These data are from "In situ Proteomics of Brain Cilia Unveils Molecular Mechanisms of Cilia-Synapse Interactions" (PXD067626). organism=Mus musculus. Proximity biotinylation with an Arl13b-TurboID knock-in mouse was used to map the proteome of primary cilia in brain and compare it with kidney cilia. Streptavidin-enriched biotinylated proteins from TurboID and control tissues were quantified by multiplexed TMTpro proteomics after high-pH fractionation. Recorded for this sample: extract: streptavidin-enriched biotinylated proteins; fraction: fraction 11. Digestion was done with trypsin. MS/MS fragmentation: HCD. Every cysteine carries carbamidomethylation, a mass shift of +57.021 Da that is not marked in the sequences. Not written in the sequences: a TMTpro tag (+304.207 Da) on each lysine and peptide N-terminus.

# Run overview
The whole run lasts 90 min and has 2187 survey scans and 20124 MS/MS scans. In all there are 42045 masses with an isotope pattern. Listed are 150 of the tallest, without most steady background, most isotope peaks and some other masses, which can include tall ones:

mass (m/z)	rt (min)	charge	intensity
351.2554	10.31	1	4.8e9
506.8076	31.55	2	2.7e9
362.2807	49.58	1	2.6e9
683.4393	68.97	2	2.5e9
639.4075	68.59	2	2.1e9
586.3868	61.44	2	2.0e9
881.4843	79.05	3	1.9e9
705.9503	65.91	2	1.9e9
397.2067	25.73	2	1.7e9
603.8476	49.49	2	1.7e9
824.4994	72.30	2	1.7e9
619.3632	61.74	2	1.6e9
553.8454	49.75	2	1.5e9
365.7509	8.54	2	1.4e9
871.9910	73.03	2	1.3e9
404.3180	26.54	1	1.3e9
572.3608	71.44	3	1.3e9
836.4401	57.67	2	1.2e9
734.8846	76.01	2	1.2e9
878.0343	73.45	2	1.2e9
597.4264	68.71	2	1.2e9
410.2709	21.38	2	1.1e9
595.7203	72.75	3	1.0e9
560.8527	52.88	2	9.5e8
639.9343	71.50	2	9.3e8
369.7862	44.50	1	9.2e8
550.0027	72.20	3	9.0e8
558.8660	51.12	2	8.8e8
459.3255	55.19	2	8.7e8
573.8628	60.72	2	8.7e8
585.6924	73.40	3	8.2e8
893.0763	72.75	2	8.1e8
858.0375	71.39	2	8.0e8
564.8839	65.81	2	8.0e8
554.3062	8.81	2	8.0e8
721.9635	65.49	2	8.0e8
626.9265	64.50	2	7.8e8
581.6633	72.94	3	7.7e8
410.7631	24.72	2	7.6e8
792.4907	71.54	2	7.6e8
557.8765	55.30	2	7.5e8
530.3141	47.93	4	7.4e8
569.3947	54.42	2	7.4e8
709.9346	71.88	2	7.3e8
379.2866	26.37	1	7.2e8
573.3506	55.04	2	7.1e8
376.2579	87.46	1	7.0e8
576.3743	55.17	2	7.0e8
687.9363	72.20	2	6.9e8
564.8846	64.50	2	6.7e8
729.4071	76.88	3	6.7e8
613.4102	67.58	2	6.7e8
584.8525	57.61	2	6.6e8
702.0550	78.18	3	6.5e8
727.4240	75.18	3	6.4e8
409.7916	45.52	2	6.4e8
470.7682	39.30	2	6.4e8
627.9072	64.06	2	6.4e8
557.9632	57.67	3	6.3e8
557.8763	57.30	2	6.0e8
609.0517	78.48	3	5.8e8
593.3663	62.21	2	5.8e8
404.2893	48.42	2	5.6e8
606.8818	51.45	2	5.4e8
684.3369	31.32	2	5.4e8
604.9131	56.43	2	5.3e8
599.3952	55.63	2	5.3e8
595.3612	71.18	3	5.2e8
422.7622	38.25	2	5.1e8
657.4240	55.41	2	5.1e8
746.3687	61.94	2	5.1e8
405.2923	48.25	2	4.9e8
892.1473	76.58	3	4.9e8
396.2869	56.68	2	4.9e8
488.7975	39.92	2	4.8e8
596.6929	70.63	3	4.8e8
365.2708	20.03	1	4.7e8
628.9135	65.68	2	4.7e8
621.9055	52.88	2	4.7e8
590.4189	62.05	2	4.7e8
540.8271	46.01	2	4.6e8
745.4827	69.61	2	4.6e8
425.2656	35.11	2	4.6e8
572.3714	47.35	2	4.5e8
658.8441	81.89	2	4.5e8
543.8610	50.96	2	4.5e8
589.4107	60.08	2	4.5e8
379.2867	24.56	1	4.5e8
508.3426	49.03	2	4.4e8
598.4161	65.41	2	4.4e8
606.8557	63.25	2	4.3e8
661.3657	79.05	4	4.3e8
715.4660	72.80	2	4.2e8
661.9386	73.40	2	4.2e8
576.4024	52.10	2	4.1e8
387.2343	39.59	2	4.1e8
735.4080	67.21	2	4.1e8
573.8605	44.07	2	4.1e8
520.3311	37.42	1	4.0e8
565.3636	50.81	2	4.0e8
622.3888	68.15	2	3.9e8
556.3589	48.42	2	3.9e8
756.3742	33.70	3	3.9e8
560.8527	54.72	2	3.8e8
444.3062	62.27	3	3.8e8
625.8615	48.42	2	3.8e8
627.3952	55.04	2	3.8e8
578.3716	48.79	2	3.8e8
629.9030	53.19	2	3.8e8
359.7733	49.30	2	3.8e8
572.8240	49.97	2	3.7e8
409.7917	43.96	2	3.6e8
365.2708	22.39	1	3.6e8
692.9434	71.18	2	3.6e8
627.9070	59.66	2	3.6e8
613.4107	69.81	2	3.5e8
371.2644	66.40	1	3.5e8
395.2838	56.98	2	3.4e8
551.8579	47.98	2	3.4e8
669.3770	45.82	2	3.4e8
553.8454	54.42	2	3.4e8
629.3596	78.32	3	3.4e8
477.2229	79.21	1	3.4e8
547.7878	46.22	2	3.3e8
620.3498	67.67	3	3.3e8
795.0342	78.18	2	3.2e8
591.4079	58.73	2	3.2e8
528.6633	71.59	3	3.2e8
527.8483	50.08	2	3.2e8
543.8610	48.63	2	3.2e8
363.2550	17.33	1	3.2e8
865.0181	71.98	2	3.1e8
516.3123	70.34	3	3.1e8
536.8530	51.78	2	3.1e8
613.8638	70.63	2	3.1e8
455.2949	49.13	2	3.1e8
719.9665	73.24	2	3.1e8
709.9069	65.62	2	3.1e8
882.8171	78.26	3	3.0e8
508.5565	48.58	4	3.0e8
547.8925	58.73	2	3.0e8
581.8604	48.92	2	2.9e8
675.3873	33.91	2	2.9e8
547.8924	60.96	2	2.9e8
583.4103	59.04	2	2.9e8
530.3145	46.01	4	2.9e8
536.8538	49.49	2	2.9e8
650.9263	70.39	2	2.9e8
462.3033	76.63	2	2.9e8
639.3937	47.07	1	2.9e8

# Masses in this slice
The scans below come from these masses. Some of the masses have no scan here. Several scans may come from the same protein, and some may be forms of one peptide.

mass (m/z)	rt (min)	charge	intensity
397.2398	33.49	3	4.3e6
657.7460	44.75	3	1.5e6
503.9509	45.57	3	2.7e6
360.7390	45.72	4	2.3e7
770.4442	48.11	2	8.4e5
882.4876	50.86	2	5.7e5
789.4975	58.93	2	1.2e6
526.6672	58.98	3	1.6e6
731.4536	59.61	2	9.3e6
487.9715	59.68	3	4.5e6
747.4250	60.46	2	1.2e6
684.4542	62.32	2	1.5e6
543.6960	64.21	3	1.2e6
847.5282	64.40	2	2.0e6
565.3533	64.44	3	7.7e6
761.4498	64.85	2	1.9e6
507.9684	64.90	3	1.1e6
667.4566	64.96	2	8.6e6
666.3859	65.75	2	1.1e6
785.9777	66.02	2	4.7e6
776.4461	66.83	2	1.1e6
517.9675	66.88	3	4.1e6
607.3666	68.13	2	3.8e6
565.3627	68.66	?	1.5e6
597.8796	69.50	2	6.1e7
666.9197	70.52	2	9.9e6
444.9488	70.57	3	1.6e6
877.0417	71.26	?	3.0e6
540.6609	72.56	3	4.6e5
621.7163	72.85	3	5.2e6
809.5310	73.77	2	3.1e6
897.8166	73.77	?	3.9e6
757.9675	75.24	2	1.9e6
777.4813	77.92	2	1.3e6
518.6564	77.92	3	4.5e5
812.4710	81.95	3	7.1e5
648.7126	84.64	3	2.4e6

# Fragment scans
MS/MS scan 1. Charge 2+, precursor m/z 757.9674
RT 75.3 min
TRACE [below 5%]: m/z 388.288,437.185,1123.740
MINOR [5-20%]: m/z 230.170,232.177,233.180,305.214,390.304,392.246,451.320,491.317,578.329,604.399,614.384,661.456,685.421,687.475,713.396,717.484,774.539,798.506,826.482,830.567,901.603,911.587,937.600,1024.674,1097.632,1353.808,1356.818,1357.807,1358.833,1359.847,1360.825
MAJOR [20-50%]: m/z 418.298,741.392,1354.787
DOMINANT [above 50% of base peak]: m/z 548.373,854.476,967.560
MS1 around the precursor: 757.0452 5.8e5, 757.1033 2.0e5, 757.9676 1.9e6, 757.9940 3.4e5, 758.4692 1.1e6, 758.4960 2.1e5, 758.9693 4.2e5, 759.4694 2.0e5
ID: LCYLLPK
Estimated confidence: near certain
Source protein: Serine/threonine-protein phosphatase 4 regulatory subunit 4 (Ppp4r4, Q8C0Y0)
Marked peaks: tag ion at 305.214, a_1 at 390.304, b_1 at 418.298, internal CYL at 437.185, y_1 at 451.320, y_2 at 548.373, b_2 at 578.329, y_3 at 661.456, a_3 at 713.396, b_3 at 741.392, y_4 at 774.539, a_4 at 826.482, b_4 at 854.476, y_5 at 937.600, b_5 at 967.560, y_6 at 1097.632

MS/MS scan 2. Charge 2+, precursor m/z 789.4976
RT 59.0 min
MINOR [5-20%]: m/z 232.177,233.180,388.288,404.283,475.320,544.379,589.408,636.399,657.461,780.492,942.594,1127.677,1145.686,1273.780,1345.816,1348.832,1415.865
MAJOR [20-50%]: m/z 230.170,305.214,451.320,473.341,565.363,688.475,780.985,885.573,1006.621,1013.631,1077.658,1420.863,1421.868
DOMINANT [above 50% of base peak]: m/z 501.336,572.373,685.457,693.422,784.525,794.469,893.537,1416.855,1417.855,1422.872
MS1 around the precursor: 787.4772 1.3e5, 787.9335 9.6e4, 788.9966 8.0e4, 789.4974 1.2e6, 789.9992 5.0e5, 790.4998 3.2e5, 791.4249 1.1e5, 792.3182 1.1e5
ID: PVALVTGANK
Estimated confidence: near certain
Source protein: Carbonyl reductase [NADPH] 1 (Cbr1, P48758)
Marked peaks: tag ion at 305.214, y_1 at 451.320, a_2 at 473.341, b_2 at 501.336, a_3 at 544.379, y_2 at 565.363, b_3 at 572.373, y_3 at 636.399, a_4 at 657.461, b_4 at 685.457, y_4 at 693.422, precursor-18^2 at 780.492, precursor-17^2 at 780.985, b_5 at 784.525, y_5 at 794.469, b_6 at 885.573, y_6 at 893.537, b_7 at 942.594, y_7 at 1006.621, b_8 at 1013.631, y_8 at 1077.658, b_9 at 1127.677

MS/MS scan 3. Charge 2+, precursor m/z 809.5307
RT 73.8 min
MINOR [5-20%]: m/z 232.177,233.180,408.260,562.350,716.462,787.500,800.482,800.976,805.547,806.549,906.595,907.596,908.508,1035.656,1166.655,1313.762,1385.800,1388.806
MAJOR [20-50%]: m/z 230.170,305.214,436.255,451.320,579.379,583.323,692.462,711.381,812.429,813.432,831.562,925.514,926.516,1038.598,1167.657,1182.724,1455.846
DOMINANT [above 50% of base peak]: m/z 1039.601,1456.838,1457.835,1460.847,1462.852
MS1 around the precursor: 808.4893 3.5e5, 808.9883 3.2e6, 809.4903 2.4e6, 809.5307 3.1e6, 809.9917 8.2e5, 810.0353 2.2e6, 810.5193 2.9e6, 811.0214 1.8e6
ID: NILAAPGILK
Estimated confidence: very likely
Source protein: Dual specificity protein phosphatase 22 (Dusp22, Q99N11)
Marked peaks: tag ion at 305.214, y_1 at 451.320, b_4 at 716.462, b_5 at 787.500, y_5 at 831.562

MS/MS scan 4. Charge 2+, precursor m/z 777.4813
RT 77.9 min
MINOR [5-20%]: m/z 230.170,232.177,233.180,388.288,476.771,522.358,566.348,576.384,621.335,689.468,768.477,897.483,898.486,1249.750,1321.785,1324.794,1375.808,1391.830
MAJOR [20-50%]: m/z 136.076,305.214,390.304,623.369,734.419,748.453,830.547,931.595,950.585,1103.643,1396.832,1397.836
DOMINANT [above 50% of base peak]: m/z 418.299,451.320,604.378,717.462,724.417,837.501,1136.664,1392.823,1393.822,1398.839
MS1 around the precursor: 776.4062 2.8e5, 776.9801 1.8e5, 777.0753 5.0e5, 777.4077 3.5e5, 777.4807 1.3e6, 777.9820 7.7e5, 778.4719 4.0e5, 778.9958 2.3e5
ID: IWILTGDK
Estimated confidence: near certain
Source protein: Phospholipid-transporting ATPase IA (Atp8a1, P70704)
Marked peaks: tag ion at 305.214, a_1 at 390.304, b_1 at 418.299, y_1 at 451.320, y_2 at 566.348, a_2 at 576.384, b_2 at 604.378, y_3 at 623.369, a_3 at 689.468, b_3 at 717.462, y_4 at 724.417, precursor-18^2 at 768.477, b_4 at 830.547, y_5 at 837.501, b_5 at 931.595, y_6 at 950.585, b_7 at 1103.643, y_7 at 1136.664

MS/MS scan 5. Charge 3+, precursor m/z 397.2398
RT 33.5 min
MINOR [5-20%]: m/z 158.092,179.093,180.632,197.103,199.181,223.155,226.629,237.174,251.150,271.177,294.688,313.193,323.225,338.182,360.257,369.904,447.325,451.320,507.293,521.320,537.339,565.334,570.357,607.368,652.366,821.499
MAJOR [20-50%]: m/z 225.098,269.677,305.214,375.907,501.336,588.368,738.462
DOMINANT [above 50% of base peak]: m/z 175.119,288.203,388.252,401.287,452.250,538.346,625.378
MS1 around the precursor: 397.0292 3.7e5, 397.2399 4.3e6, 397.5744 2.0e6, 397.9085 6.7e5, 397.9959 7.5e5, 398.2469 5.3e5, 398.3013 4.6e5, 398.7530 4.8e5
ID: M[Oxidation]ISHIIR
Estimated confidence: near certain
Source protein: Ras-specific guanine nucleotide-releasing factor 2 (Rasgrf2, P70392) (or a close relative)
Marked peaks: y_1-17 at 158.092, y_1 at 175.119, internal SH-28 at 197.103, internal HI-28 at 223.155, internal SH at 225.098, internal HI at 251.150, y_4^2 at 269.677, y_2-17 at 271.177, y_2 at 288.203, tag ion at 305.214, y_5^2 at 313.193, internal ISH at 338.182, precursor-64^3 at 375.907, y_3 at 401.287, b_1 at 452.250, b_2-64 at 501.336, y_4-17 at 521.320, a_2 at 537.339, y_4 at 538.346, b_2 at 565.334, b_3-64 at 588.368, y_5-18 at 607.368, y_5 at 625.378, b_3 at 652.366, y_6 at 738.462

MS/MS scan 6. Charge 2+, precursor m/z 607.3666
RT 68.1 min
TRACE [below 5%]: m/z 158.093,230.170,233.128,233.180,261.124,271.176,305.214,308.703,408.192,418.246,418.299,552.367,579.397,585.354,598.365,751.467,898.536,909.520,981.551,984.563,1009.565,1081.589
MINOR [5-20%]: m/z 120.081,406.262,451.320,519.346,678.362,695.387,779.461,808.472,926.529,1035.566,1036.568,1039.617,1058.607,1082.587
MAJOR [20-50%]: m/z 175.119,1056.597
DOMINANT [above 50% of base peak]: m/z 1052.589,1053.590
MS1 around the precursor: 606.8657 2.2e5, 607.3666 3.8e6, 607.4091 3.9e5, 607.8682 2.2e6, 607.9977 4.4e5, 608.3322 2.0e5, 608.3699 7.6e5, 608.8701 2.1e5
ID: TLPYFIR
Estimated confidence: near certain
Source protein: Exportin-6 (Xpo6, Q924Z6)
Marked peaks: imm F at 120.081, y_1-17 at 158.093, y_1 at 175.119, y_2-17 at 271.176, tag ion at 305.214, b_1 at 406.262, internal PYF at 408.192, y_3-17 at 418.246, b_2 at 519.346, precursor-18^2 at 598.365, y_5-17 at 678.362, y_5 at 695.387, a_4 at 751.467, b_4 at 779.461, y_6 at 808.472, a_5 at 898.536, b_5 at 926.529, b_6 at 1039.617

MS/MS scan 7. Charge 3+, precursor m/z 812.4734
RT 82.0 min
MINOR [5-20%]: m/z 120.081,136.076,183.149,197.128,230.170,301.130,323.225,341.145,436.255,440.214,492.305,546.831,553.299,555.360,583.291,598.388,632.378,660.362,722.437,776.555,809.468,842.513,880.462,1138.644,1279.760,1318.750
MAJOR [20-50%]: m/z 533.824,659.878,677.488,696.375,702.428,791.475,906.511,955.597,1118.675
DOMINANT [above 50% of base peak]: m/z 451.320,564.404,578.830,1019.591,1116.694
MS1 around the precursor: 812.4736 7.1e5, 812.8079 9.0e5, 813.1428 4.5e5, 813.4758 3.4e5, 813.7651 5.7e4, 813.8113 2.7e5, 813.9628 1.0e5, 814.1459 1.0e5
ID: MM[Oxidation]LPIIHYPNEVIIK
Estimated confidence: very likely
Next best: M[Oxidation]MLPIIHYPNEVIIK - long shot
Source protein: NAD(P)H oxidoreductase RTN4IP1, mitochondrial (Rtn4ip1, Q924D0)
Marked peaks under the best match: imm Y at 136.076, internal HY at 301.130, internal PNE at 341.145, b_1 at 436.255, internal PNEV at 440.214, y_1 at 451.320, internal PNEVI at 553.299, y_2 at 564.404, b_7^2 at 578.830, b_2 at 583.291, b_3-64 at 632.378, b_8^2 at 660.362, y_3 at 677.488, b_3 at 696.375, y_4 at 776.555, b_5-64 at 842.513, b_5 at 906.511, b_6-64 at 955.597, b_6 at 1019.591, y_7 at 1116.694, b_7-18 at 1138.644, y_8 at 1279.760

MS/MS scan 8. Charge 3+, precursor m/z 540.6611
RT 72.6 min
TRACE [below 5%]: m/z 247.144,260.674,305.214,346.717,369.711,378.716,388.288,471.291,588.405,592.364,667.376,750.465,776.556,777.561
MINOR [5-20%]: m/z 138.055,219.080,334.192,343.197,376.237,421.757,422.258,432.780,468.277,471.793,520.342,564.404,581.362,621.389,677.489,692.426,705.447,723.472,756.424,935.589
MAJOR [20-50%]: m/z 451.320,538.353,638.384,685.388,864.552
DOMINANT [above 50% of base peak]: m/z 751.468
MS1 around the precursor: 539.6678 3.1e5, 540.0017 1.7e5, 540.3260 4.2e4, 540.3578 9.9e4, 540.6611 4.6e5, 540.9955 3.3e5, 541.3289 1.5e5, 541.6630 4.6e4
ID: YLGLLAM[Oxidation]SK
Estimated confidence: near certain
Source protein: AP-3 complex subunit delta-1 (Ap3d1, O54774)
Marked peaks: internal AM[Oxidation] at 219.080, y_2-18^2 at 260.674, tag ion at 305.214, y_3-18^2 at 334.192, y_3^2 at 343.197, y_4-64^2 at 346.717, y_4-18^2 at 369.711, y_4^2 at 378.716, y_1 at 451.320, b_1 at 468.277, y_2-18 at 520.342, y_2 at 538.353, b_2 at 581.362, y_3-64 at 621.389, b_3 at 638.384, y_3-18 at 667.376, y_3 at 685.388, y_4-64 at 692.426, a_4 at 723.472, b_4 at 751.468, y_4 at 756.424, b_5 at 864.552, b_6 at 935.589

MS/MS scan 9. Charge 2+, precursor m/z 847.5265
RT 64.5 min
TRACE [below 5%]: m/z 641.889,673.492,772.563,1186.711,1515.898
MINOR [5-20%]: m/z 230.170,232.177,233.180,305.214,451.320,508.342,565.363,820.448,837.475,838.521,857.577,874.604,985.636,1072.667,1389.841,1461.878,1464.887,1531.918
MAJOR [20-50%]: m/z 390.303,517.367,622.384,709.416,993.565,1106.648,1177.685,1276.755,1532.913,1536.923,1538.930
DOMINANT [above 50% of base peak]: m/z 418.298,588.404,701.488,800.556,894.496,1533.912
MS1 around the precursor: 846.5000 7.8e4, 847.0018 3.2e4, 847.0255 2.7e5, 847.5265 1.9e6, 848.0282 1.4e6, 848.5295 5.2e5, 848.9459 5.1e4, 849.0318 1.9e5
ID: IVALVGQSGGGK
Estimated confidence: near certain
Source protein: Mitochondrial potassium channel ATP-binding subunit (Abcb8, Q9CXJ4)
Marked peaks: tag ion at 305.214, a_1 at 390.303, b_1 at 418.298, y_1 at 451.320, y_2 at 508.342, b_2 at 517.367, y_3 at 565.363, b_3 at 588.404, y_4 at 622.384, a_4 at 673.492, b_4 at 701.488, y_5 at 709.416, a_5 at 772.563, b_5 at 800.556, y_6-17 at 820.448, y_6 at 837.475, precursor-18^2 at 838.521, b_6 at 857.577, y_7 at 894.496, b_7 at 985.636, y_8 at 993.565, b_8 at 1072.667, y_9 at 1106.648, y_10 at 1177.685, b_10 at 1186.711, y_11 at 1276.755

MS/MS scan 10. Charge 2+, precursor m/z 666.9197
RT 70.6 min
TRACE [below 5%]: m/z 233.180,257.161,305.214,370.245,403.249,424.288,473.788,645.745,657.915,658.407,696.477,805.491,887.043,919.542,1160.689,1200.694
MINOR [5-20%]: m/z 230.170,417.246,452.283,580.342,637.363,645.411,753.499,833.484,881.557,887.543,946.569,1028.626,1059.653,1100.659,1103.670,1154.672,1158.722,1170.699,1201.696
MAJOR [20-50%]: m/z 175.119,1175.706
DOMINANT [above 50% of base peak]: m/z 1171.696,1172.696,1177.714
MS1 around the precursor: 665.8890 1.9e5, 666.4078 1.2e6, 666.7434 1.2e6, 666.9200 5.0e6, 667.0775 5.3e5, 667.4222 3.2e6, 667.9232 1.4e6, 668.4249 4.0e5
ID: FQGPVLLVR
Estimated confidence: near certain
Source protein: Phosphatidylserine lipase ABHD16A (Abhd16a, Q9Z1Q2)
Marked peaks: y_1 at 175.119, y_2-17 at 257.161, tag ion at 305.214, y_3-17 at 370.245, a_1 at 424.288, b_1 at 452.283, b_2 at 580.342, b_3 at 637.363, precursor-18^2 at 657.915, precursor-17^2 at 658.407, y_6 at 696.477, y_7 at 753.499, a_5 at 805.491, b_5 at 833.484, y_8 at 881.557, b_6 at 946.569, b_7 at 1059.653, b_8 at 1158.722

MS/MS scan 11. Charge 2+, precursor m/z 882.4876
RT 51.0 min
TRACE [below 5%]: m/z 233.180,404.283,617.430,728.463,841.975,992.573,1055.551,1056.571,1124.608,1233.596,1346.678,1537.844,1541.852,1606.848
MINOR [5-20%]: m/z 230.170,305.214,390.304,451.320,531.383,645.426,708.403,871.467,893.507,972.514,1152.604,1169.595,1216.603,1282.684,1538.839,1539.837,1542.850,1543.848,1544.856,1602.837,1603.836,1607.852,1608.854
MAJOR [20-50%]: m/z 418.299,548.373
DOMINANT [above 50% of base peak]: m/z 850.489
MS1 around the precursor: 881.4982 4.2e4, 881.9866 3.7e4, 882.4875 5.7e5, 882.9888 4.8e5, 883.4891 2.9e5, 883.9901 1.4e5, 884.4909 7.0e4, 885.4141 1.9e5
ID: LINM[Oxidation]TYCPK
Estimated confidence: near certain
Source protein: MAP kinase-activating death domain protein (Madd, Q80U28)
Marked peaks: tag ion at 305.214, a_1 at 390.304, b_1 at 418.299, y_1 at 451.320, b_2 at 531.383, y_2 at 548.373, a_3 at 617.430, b_3 at 645.426, y_3 at 708.403, b_4-64 at 728.463, precursor-64^2 at 850.489, y_4 at 871.467, b_5 at 893.507, y_5 at 972.514, b_6-64 at 992.573, y_6-64 at 1055.551, b_6 at 1056.571, b_7-64 at 1152.604, y_7-64 at 1169.595, b_7 at 1216.603, y_7 at 1233.596, y_8-64 at 1282.684, y_8 at 1346.678

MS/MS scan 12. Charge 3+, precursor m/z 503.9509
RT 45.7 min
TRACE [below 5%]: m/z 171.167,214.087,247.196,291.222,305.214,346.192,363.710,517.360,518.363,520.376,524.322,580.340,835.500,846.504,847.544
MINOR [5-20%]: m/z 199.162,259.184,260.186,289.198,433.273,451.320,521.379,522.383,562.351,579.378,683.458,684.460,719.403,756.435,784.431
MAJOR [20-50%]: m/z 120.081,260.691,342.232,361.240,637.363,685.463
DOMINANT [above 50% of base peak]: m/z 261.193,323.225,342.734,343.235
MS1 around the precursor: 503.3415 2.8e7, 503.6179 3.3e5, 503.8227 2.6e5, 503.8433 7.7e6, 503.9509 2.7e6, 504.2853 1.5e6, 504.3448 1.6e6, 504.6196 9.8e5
ID: QFGFM[Oxidation]QK
Estimated confidence: near certain
Source protein: Inositol 1,4,5-trisphosphate-gated calcium channel ITPR1 (Itpr1, P11881)
Marked peaks: imm F at 120.081, tag ion at 305.214, y_3^2 at 363.710, b_1 at 433.273, y_1 at 451.320, y_2-17 at 562.351, y_2 at 579.378, b_2 at 580.340, b_3 at 637.363, a_4 at 756.435, b_4 at 784.431

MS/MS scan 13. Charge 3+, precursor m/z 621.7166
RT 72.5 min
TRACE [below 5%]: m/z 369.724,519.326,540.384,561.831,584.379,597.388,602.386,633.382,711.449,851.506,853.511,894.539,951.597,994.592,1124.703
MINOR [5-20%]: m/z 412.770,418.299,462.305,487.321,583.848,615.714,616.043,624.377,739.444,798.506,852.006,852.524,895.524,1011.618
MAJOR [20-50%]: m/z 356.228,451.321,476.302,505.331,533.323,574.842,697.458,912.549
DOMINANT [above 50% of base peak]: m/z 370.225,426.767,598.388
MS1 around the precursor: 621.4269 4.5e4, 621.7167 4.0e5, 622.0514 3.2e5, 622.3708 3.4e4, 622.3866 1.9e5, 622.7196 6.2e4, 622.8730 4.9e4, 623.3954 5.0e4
ID: LSPHLVNTVFK
Estimated confidence: near certain
Source protein: Calcium uptake protein 3, mitochondrial (Micu3, Q9CTY5)
Marked peaks: b_4^2 at 370.225, b_1 at 418.299, b_5^2 at 426.767, y_1 at 451.321, b_6^2 at 476.302, b_2-18 at 487.321, b_2 at 505.331, b_7^2 at 533.323, b_8-18^2 at 574.842, b_8^2 at 583.848, b_3-18 at 584.379, y_2 at 598.388, b_3 at 602.386, precursor-18^3 at 615.714, precursor-17^3 at 616.043, b_9-18^2 at 624.377, b_9^2 at 633.382, y_3 at 697.458, a_4 at 711.449, b_4 at 739.444, y_4 at 798.506, b_5 at 852.524, y_5-18 at 894.539, y_5-17 at 895.524, y_5 at 912.549, b_6 at 951.597, y_6-17 at 994.592, y_6 at 1011.618, y_7 at 1124.703

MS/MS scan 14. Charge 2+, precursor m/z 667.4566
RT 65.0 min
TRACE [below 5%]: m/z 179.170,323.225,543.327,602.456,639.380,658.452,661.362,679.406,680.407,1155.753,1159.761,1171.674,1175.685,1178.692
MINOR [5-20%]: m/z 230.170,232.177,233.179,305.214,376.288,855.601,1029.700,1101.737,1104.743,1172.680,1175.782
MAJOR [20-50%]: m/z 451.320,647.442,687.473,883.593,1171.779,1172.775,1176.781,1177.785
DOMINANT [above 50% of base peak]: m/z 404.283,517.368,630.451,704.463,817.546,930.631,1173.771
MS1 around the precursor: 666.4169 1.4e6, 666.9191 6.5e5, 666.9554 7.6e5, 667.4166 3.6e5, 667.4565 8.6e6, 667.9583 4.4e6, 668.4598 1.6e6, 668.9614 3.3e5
ID: VLLGPVK
Estimated confidence: near certain
Source protein: Microtubule-associated protein 6 (Map6, Q7TSJ2)
Marked peaks: tag ion at 305.214, a_1 at 376.288, b_1 at 404.283, y_1 at 451.320, b_2 at 517.368, a_3 at 602.456, b_3 at 630.451, y_3 at 647.442, precursor-18^2 at 658.452, b_4 at 687.473, y_4 at 704.463, y_5 at 817.546, a_6 at 855.601, b_6 at 883.593, y_6 at 930.631

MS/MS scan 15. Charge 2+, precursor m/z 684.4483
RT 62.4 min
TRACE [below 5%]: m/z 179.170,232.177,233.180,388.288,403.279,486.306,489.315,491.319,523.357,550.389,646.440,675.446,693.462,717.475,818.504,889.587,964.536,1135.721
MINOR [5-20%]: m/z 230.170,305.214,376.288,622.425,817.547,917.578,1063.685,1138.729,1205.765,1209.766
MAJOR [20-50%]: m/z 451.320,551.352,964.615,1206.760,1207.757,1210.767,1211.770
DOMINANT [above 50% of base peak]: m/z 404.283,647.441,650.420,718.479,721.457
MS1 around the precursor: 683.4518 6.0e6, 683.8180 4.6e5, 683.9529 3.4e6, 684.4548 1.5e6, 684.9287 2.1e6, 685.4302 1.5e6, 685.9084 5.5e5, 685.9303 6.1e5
ID: VFVAPVK
Estimated confidence: near certain
Source protein: Microtubule-associated protein 6 (Map6, Q7TSJ2)
Marked peaks: tag ion at 305.214, a_1 at 376.288, b_1 at 404.283, y_1 at 451.320, a_2 at 523.357, y_2 at 550.389, b_2 at 551.352, a_3 at 622.425, y_3 at 647.441, b_3 at 650.420, precursor-18^2 at 675.446, a_4 at 693.462, y_4 at 718.479, b_4 at 721.457, y_5 at 817.547, b_5 at 818.504, a_6 at 889.587, b_6 at 917.578, y_6 at 964.615

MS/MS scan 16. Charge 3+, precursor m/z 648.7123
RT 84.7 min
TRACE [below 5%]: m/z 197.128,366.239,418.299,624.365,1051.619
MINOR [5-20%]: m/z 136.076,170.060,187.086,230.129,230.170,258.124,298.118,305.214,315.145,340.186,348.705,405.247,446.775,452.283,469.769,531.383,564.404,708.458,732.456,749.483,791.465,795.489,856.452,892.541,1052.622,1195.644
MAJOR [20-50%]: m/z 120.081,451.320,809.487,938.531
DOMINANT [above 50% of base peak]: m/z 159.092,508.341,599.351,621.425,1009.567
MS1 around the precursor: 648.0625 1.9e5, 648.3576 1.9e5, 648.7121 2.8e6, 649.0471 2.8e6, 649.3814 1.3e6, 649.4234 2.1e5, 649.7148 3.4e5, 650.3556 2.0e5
ID: FFPLEAWQIGK
Estimated confidence: near certain
Source protein: glutathione transferase (Gm20441, G3UYJ7)
Marked peaks: imm F at 120.081, imm W at 159.092, internal AW-28 at 230.129, internal AW at 258.124, tag ion at 305.214, internal WQ at 315.145, internal PLE at 340.186, y_1 at 451.320, b_1 at 452.283, y_2 at 508.341, b_2 at 599.351, y_3 at 621.425, y_4-17 at 732.456, y_4 at 749.483, b_4 at 809.487, b_5 at 938.531, b_6 at 1009.567, b_7 at 1195.644

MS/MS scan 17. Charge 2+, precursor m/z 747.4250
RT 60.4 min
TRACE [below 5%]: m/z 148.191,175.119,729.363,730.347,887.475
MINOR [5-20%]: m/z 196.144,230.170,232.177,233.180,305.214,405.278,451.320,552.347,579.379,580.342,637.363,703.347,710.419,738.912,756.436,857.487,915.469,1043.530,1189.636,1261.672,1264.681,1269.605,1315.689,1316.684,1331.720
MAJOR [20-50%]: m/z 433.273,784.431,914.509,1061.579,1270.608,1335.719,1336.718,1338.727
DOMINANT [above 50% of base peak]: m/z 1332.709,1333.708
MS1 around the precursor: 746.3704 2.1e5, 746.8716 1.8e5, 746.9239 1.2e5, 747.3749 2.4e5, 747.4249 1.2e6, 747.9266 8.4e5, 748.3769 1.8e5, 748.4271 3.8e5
Relative to scan 12, this peptide measures about 16.00 Da lighter. Shared peaks include scan 12's b_1, b_2, b_3, b_4, y_1 and y_2.
ID: QFGFMQK
Estimated confidence: near certain
Source protein: Inositol 1,4,5-trisphosphate-gated calcium channel ITPR1 (Itpr1, P11881)
Marked peaks: tag ion at 305.214, a_1 at 405.278, b_1 at 433.273, y_1 at 451.320, a_2 at 552.347, y_2 at 579.379, b_2 at 580.342, b_3 at 637.363, y_3 at 710.419, precursor-17^2 at 738.912, a_4 at 756.436, b_4 at 784.431, y_4 at 857.487, a_5 at 887.475, y_5 at 914.509, b_5 at 915.469, b_6 at 1043.530, y_6 at 1061.579

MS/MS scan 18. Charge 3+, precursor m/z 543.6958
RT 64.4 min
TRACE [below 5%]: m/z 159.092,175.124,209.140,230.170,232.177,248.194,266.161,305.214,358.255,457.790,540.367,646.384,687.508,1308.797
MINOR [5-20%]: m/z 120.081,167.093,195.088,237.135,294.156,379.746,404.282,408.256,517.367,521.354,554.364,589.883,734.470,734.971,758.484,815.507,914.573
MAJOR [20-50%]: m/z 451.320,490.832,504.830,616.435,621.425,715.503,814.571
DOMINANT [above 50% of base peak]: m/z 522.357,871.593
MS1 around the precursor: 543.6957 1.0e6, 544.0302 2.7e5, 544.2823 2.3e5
ID: VIVVVGHVAK
Estimated confidence: near certain
Source protein: TBC domain-containing protein kinase-like protein (Tbck, Q8BM85)
Marked peaks: internal GH-28 at 167.093, internal GH at 195.088, internal HV-28 at 209.140, internal HV at 237.135, internal VGH at 294.156, tag ion at 305.214, y_4^2 at 379.746, b_1 at 404.282, y_5^2 at 408.256, y_1 at 451.320, y_6^2 at 457.790, b_7^2 at 504.830, b_2 at 517.367, y_2 at 522.357, b_8^2 at 554.364, b_9^2 at 589.883, b_3 at 616.435, y_3 at 621.425, a_4 at 687.508, b_4 at 715.503, y_4 at 758.484, b_5 at 814.571, y_5 at 815.507, b_6 at 871.593, y_6 at 914.573

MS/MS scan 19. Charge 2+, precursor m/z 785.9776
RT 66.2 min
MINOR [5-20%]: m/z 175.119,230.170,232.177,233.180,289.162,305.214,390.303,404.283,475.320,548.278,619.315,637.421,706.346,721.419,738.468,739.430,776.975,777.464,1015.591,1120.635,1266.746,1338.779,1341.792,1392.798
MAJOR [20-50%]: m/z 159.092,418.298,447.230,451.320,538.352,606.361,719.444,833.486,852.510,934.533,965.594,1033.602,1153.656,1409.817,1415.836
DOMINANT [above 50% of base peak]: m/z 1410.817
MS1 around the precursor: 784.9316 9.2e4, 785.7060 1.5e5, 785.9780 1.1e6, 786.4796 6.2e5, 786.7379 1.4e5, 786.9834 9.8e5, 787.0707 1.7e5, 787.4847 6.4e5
ID: LGMLNTVSK
Estimated confidence: near certain
Source protein: Endophilin-A3 (Sh3gl3, Q62421)
Marked peaks: tag ion at 305.214, a_1 at 390.303, b_1 at 418.298, y_1 at 451.320, b_2 at 475.320, y_2 at 538.352, b_3 at 606.361, y_3 at 637.421, b_4 at 719.444, y_4 at 738.468, precursor-18^2 at 776.975, precursor-17^2 at 777.464, b_5 at 833.486, y_5 at 852.510, b_6 at 934.533, y_6 at 965.594, b_7-18 at 1015.591, b_7 at 1033.602, b_8 at 1120.635, y_8 at 1153.656

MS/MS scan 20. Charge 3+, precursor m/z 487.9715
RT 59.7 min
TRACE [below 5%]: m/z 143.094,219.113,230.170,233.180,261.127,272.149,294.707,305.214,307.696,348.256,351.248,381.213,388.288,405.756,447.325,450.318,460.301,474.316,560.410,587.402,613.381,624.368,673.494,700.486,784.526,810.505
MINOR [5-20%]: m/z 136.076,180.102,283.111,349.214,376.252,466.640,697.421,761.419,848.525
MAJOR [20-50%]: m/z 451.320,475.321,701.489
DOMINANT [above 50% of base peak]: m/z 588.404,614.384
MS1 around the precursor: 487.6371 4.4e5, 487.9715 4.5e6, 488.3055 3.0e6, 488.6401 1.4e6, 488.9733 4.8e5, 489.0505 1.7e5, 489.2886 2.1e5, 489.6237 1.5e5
ID: AVLIM[Oxidation]YK
Estimated confidence: near certain
Source protein: AP-3 complex subunit delta-1 (Ap3d1, O54774)
Marked peaks: imm Y at 136.076, internal IM[Oxidation] at 261.127, tag ion at 305.214, y_2^2 at 307.696, a_1 at 348.256, y_3-64^2 at 349.214, b_1 at 376.252, y_3^2 at 381.213, a_2 at 447.325, y_1 at 451.320, precursor-64^3 at 466.640, b_2 at 475.321, a_3 at 560.410, b_3 at 588.404, y_2 at 614.384, a_4 at 673.494, y_3-64 at 697.421, b_4 at 701.489, y_3 at 761.419, b_5-64 at 784.526, y_4-64 at 810.505, b_5 at 848.525

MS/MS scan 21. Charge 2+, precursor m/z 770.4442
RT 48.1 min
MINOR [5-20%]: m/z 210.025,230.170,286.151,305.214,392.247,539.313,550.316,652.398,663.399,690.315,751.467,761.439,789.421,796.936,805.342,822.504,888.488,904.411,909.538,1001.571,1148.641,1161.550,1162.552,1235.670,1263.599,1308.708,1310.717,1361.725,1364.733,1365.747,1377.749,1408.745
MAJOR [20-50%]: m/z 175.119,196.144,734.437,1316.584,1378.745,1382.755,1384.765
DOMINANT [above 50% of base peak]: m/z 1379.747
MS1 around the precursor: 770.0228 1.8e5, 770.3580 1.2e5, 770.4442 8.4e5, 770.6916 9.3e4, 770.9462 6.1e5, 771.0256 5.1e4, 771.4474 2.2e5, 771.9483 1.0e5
ID: SFLVASQTVQR
Estimated confidence: near certain
Source protein: Mitochondrial potassium channel ATP-binding subunit (Abcb8, Q9CXJ4)
Marked peaks: y_1 at 175.119, y_2-17 at 286.151, tag ion at 305.214, b_1 at 392.247, b_2 at 539.313, b_3 at 652.398, b_4 at 751.467, precursor-18^2 at 761.439, y_7 at 789.421, b_5 at 822.504, y_8 at 888.488, b_6 at 909.538, y_9 at 1001.571, y_10 at 1148.641

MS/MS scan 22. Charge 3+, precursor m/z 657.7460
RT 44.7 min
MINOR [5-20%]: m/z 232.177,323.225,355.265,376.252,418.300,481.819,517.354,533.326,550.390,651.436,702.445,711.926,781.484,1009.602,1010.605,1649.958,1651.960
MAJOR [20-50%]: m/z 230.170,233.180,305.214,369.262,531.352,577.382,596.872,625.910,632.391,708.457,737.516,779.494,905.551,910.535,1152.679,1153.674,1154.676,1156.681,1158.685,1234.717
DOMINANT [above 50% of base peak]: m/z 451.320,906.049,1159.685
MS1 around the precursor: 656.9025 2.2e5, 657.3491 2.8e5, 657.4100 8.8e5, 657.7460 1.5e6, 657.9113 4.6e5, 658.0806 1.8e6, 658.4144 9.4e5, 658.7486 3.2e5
ID: KPQVMAGTVK
Estimated confidence: near certain
Source protein: Pescadillo homolog (Pes1, Q9EQ61)
Marked peaks: tag ion at 305.214, b_1^2 at 369.262, y_1 at 451.320, b_3^2 at 481.819, b_4^2 at 531.352, y_2 at 550.390, b_5^2 at 596.872, b_6^2 at 632.391, y_3 at 651.436, y_4 at 708.457, b_1 at 737.516, y_5 at 779.494, y_6 at 910.535, y_7 at 1009.602, y_7+i at 1010.605, y_9 at 1234.717

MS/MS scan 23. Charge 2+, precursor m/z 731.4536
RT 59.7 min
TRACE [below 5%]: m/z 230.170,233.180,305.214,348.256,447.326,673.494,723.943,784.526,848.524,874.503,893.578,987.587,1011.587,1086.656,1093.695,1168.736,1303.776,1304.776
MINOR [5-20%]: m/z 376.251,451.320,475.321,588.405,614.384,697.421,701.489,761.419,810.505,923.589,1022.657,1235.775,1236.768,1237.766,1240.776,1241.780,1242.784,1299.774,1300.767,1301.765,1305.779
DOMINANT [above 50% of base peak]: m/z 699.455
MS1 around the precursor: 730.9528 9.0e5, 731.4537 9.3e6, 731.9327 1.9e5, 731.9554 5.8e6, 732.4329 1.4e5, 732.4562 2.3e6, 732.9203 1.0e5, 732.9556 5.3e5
Same neutral mass as scan 20, at another charge and at about the same time. Shared peaks include that scan's b_1, b_2, b_3, b_4, b_5, y_1, y_2 and y_3.
ID: AVLIM[Oxidation]YK
Estimated confidence: near certain
Source protein: AP-3 complex subunit delta-1 (Ap3d1, O54774)
Marked peaks: tag ion at 305.214, a_1 at 348.256, b_1 at 376.251, a_2 at 447.326, y_1 at 451.320, b_2 at 475.321, b_3 at 588.405, y_2 at 614.384, a_4 at 673.494, y_3-64 at 697.421, precursor-64^2 at 699.455, b_4 at 701.489, y_3 at 761.419, b_5-64 at 784.526, y_4-64 at 810.505, b_5 at 848.524, y_4 at 874.503, y_5-64 at 923.589, y_5 at 987.587, b_6 at 1011.587, y_6-64 at 1022.657, y_6 at 1086.656

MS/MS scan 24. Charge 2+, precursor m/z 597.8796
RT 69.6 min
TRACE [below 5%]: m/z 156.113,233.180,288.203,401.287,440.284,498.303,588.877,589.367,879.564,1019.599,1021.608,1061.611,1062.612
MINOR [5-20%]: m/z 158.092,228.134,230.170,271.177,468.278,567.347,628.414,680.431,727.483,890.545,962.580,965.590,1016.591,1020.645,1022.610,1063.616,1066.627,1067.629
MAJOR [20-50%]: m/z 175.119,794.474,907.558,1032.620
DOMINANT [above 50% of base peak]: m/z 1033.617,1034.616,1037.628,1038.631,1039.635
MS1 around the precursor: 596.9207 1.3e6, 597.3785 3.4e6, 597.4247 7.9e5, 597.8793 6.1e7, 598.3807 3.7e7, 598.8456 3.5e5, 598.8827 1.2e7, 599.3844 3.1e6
ID: YVLNIIR
Estimated confidence: near certain
Source protein: Sodium/potassium-transporting ATPase subunit beta-1 (Atp1b1, P14094)
Marked peaks: y_1-17 at 158.092, y_1 at 175.119, y_2-17 at 271.177, y_2 at 288.203, y_3 at 401.287, a_1 at 440.284, b_1 at 468.278, y_4-17 at 498.303, b_2 at 567.347, precursor-18^2 at 588.877, precursor-17^2 at 589.367, y_5 at 628.414, b_3 at 680.431, y_6 at 727.483, b_4 at 794.474, a_5 at 879.564, b_5 at 907.558, b_6 at 1020.645

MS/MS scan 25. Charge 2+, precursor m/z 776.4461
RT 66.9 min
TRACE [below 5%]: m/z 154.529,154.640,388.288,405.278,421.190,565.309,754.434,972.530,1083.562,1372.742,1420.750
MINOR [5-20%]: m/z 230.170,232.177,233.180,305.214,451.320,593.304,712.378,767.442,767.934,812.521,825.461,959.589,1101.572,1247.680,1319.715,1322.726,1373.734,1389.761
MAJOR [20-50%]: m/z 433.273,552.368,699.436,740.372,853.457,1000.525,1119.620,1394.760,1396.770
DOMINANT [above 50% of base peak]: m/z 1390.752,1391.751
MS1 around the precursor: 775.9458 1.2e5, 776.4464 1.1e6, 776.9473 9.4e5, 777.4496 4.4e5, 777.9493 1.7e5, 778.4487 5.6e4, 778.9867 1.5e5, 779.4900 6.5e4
ID: QCFLFTK
Estimated confidence: near certain
Source protein: Ras-specific guanine nucleotide-releasing factor 2 (Rasgrf2, P70392)
Marked peaks: tag ion at 305.214, a_1 at 405.278, internal CFL at 421.190, b_1 at 433.273, y_1 at 451.320, y_2 at 552.368, a_2 at 565.309, b_2 at 593.304, y_3 at 699.436, a_3 at 712.378, b_3 at 740.372, precursor-18^2 at 767.442, precursor-17^2 at 767.934, y_4 at 812.521, a_4 at 825.461, b_4 at 853.457, y_5 at 959.589, a_5 at 972.530, b_5 at 1000.525, b_6-18 at 1083.562, b_6 at 1101.572, y_6 at 1119.620

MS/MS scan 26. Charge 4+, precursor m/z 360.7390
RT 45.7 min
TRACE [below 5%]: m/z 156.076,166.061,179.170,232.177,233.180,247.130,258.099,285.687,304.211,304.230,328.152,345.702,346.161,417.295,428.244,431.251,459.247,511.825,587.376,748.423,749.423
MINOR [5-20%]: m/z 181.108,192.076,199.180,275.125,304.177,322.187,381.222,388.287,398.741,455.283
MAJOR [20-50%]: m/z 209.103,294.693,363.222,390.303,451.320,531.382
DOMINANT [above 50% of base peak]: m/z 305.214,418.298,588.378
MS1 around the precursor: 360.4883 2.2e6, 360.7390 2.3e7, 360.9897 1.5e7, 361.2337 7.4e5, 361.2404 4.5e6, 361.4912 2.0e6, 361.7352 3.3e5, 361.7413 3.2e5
ID: LLLAHHK
Estimated confidence: near certain
Source protein: Exportin-6 (Xpo6, Q924Z6)
Marked peaks: internal AH-28 at 181.108, internal AH at 209.103, internal HH-28 at 247.130, internal HH at 275.125, y_2^2 at 294.693, tag ion at 305.214, internal LAH at 322.187, internal AHH at 346.161, y_3^2 at 363.222, a_1 at 390.303, y_4^2 at 398.741, b_1 at 418.298, y_1 at 451.320, y_5^2 at 455.283, internal LAHH at 459.247, y_6^2 at 511.825, b_2 at 531.382, y_2 at 588.378

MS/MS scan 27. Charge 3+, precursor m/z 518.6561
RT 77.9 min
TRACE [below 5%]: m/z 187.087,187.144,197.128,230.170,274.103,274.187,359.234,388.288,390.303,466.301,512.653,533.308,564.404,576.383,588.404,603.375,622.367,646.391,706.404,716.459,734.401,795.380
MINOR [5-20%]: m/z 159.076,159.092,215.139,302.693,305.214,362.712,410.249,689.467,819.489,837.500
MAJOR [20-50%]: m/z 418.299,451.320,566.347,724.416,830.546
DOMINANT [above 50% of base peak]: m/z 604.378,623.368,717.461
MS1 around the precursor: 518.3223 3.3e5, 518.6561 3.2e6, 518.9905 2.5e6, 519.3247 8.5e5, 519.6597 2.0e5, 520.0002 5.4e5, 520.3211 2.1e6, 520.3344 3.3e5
Same neutral mass as scan 4, at another charge and at about the same time. The peaks in common include scan 4's b_2, b_3, b_4, y_1, y_2, y_3, y_4 and y_5.
ID: IWILTGDK
Estimated confidence: near certain
Source protein: Phospholipid-transporting ATPase IA (Atp8a1, P70704)
Marked peaks: internal TG at 159.076, imm W at 159.092, internal LT-28 at 187.144, internal LT-18 at 197.128, internal LT at 215.139, internal TGD at 274.103, tag ion at 305.214, y_4^2 at 362.712, a_1 at 390.303, y_5-18^2 at 410.249, b_1 at 418.299, y_1 at 451.320, precursor-18^3 at 512.653, y_2 at 566.347, a_2 at 576.383, b_2 at 604.378, y_3 at 623.368, a_3 at 689.467, y_4-18 at 706.404, b_3 at 717.461, y_4 at 724.416, y_5-18 at 819.489, b_4 at 830.546, y_5 at 837.500

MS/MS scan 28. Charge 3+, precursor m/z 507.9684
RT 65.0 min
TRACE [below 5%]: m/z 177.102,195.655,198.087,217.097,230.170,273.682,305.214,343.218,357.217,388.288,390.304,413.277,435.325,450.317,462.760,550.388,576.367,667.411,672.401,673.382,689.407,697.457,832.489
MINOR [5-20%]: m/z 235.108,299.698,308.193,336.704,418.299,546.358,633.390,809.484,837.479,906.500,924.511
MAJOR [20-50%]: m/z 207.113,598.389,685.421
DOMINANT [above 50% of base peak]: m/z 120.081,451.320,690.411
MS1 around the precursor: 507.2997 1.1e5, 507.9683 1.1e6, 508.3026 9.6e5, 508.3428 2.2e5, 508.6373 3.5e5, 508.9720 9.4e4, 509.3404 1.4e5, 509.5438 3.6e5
ID: IQSGFSFK
Estimated confidence: near certain
Source protein: Regulator of microtubule dynamics protein 3 (Rmdn3, Q3UJU9)
Marked peaks: imm F at 120.081, internal FS-28 at 207.113, internal FS-18 at 217.097, internal FS at 235.108, y_2^2 at 299.698, tag ion at 305.214, a_1 at 390.304, b_1 at 418.299, y_1 at 451.320, b_2 at 546.358, y_2 at 598.389, b_3 at 633.390, y_3-18 at 667.411, b_4-18 at 672.401, b_4-17 at 673.382, y_3 at 685.421, b_4 at 690.411, a_5 at 809.484, y_4 at 832.489, b_5 at 837.479, b_6-18 at 906.500, b_6 at 924.511

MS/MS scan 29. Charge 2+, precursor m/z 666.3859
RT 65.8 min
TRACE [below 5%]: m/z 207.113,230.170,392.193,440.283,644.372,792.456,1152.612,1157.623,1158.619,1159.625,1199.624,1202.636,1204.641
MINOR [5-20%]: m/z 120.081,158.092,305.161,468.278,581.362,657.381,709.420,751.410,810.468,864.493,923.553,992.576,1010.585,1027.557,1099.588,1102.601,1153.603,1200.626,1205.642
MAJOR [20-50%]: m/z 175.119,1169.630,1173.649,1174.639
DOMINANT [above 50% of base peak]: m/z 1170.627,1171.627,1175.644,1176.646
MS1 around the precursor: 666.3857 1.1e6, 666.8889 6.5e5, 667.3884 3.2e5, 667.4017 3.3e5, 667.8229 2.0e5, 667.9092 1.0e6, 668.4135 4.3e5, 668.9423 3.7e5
ID: YLQTLSFR
Estimated confidence: near certain
Source protein: Elongator complex protein 2 (Elp2, Q91WG4)
Marked peaks: imm F at 120.081, y_1-17 at 158.092, y_1 at 175.119, y_2-17 at 305.161, y_3-17 at 392.193, a_1 at 440.283, b_1 at 468.278, b_2 at 581.362, precursor-18^2 at 657.381, b_3 at 709.420, y_6 at 751.410, b_4-18 at 792.456, b_4 at 810.468, y_7 at 864.493, b_5 at 923.553, b_6-18 at 992.576, b_6 at 1010.585

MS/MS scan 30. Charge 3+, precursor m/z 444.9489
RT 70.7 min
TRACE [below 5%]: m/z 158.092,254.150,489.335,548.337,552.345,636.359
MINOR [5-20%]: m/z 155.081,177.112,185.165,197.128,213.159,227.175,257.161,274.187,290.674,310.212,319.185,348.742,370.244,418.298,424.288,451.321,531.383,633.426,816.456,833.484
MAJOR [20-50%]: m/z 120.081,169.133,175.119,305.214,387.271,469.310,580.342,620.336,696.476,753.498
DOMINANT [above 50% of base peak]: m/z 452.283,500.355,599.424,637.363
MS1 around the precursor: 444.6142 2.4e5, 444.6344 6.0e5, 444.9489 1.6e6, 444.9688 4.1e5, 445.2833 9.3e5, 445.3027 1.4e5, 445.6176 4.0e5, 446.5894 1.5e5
The same neutral mass as scan 10, at another charge and at about the same time. The peaks in common include scan 10's b_1, b_2, b_3, b_5, y_1, y_6 and y_7.
ID: FQGPVLLVR
Estimated confidence: near certain
Source protein: Phosphatidylserine lipase ABHD16A (Abhd16a, Q9Z1Q2)
Marked peaks: imm F at 120.081, internal GP at 155.081, y_1-17 at 158.092, internal PV-28 at 169.133, y_1 at 175.119, internal VL-28 at 185.165, internal PV at 197.128, internal VL at 213.159, internal LL at 227.175, internal GPV at 254.150, y_2-17 at 257.161, y_2 at 274.187, tag ion at 305.214, internal PVL at 310.212, y_6^2 at 348.742, y_3-17 at 370.244, y_3 at 387.271, a_1 at 424.288, b_1 at 452.283, y_4 at 500.355, a_2 at 552.345, b_2 at 580.342, y_5 at 599.424, b_3-17 at 620.336, b_3 at 637.363, y_6 at 696.476, y_7 at 753.498, b_5-17 at 816.456, b_5 at 833.484

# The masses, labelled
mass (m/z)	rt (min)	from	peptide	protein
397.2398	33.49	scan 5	M[Oxidation]ISHIIR	Rasgrf2 (or a close relative)
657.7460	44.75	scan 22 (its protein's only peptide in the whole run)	KPQVMAGTVK	Pes1 (rests on one peptide)
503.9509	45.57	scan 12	QFGFM[Oxidation]QK	Itpr1
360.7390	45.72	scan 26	LLLAHHK	Xpo6
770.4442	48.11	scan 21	SFLVASQTVQR	Abcb8
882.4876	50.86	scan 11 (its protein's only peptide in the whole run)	LINM[Oxidation]TYCPK	Madd (rests on one peptide)
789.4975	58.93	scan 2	PVALVTGANK	Cbr1
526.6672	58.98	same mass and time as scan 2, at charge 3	PVALVTGANK	Cbr1
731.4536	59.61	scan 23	AVLIM[Oxidation]YK	Ap3d1
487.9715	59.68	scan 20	AVLIM[Oxidation]YK	Ap3d1
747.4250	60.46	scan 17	QFGFMQK	Itpr1
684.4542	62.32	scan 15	VFVAPVK	Map6
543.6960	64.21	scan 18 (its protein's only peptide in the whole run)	VIVVVGHVAK	Tbck (rests on one peptide)
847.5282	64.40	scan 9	IVALVGQSGGGK	Abcb8
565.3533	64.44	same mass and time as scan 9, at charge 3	IVALVGQSGGGK	Abcb8
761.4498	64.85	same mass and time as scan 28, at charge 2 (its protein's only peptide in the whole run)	IQSGFSFK	Rmdn3 (rests on one peptide)
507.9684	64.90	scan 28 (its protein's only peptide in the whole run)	IQSGFSFK	Rmdn3 (rests on one peptide)
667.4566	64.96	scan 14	VLLGPVK	Map6
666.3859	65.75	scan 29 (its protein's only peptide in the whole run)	YLQTLSFR	Elp2 (rests on one peptide)
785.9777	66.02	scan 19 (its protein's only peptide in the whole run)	LGMLNTVSK	Sh3gl3 (rests on one peptide)
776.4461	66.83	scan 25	QCFLFTK	Rasgrf2
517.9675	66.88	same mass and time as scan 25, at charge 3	QCFLFTK	Rasgrf2
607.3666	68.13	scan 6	TLPYFIR	Xpo6
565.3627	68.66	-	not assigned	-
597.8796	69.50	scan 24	YVLNIIR	Atp1b1
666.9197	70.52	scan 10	FQGPVLLVR	Abhd16a
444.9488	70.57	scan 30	FQGPVLLVR	Abhd16a
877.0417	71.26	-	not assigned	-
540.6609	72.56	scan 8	YLGLLAM[Oxidation]SK	Ap3d1
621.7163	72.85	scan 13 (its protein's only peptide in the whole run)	LSPHLVNTVFK	Micu3 (rests on one peptide)
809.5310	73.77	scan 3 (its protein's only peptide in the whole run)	NILAAPGILK	Dusp22 (rests on one peptide)
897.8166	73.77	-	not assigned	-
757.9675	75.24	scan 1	LCYLLPK	Ppp4r4
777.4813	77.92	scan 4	IWILTGDK	Atp8a1
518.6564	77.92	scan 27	IWILTGDK	Atp8a1
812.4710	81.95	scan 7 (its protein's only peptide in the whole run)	MM[Oxidation]LPIIHYPNEVIIK (site uncertain)	Rtn4ip1 (rests on one peptide)
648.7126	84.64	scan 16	FFPLEAWQIGK	glutathione transferase (G3UYJ7)

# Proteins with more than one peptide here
- Scans 5 and 25: 2 peptides of Ras-specific guanine nucleotide-releasing factor 2 (Rasgrf2, P70392). These scans cover residues 494-500 and 1136-1142 of its 1189 residues. 1 of the peptides could also come from a close relative.
- Scans 6 and 26: 2 peptides of Exportin-6 (Xpo6, Q924Z6). These scans cover residues 94-107 of its 1125 residues.
- Scans 8, 20 and 23: 2 peptides of AP-3 complex subunit delta-1 (Ap3d1, O54774). These scans cover residues 166-172 and 321-329 of its 1199 residues.
- Scans 9 and 21: 2 peptides of Mitochondrial potassium channel ATP-binding subunit (Abcb8, Q9CXJ4). These scans cover residues 395-405 and 484-495 of its 717 residues.
- Scans 14 and 15: 2 peptides of Microtubule-associated protein 6 (Map6, Q7TSJ2). These scans cover residues 645-651 and 790-796 of its 906 residues.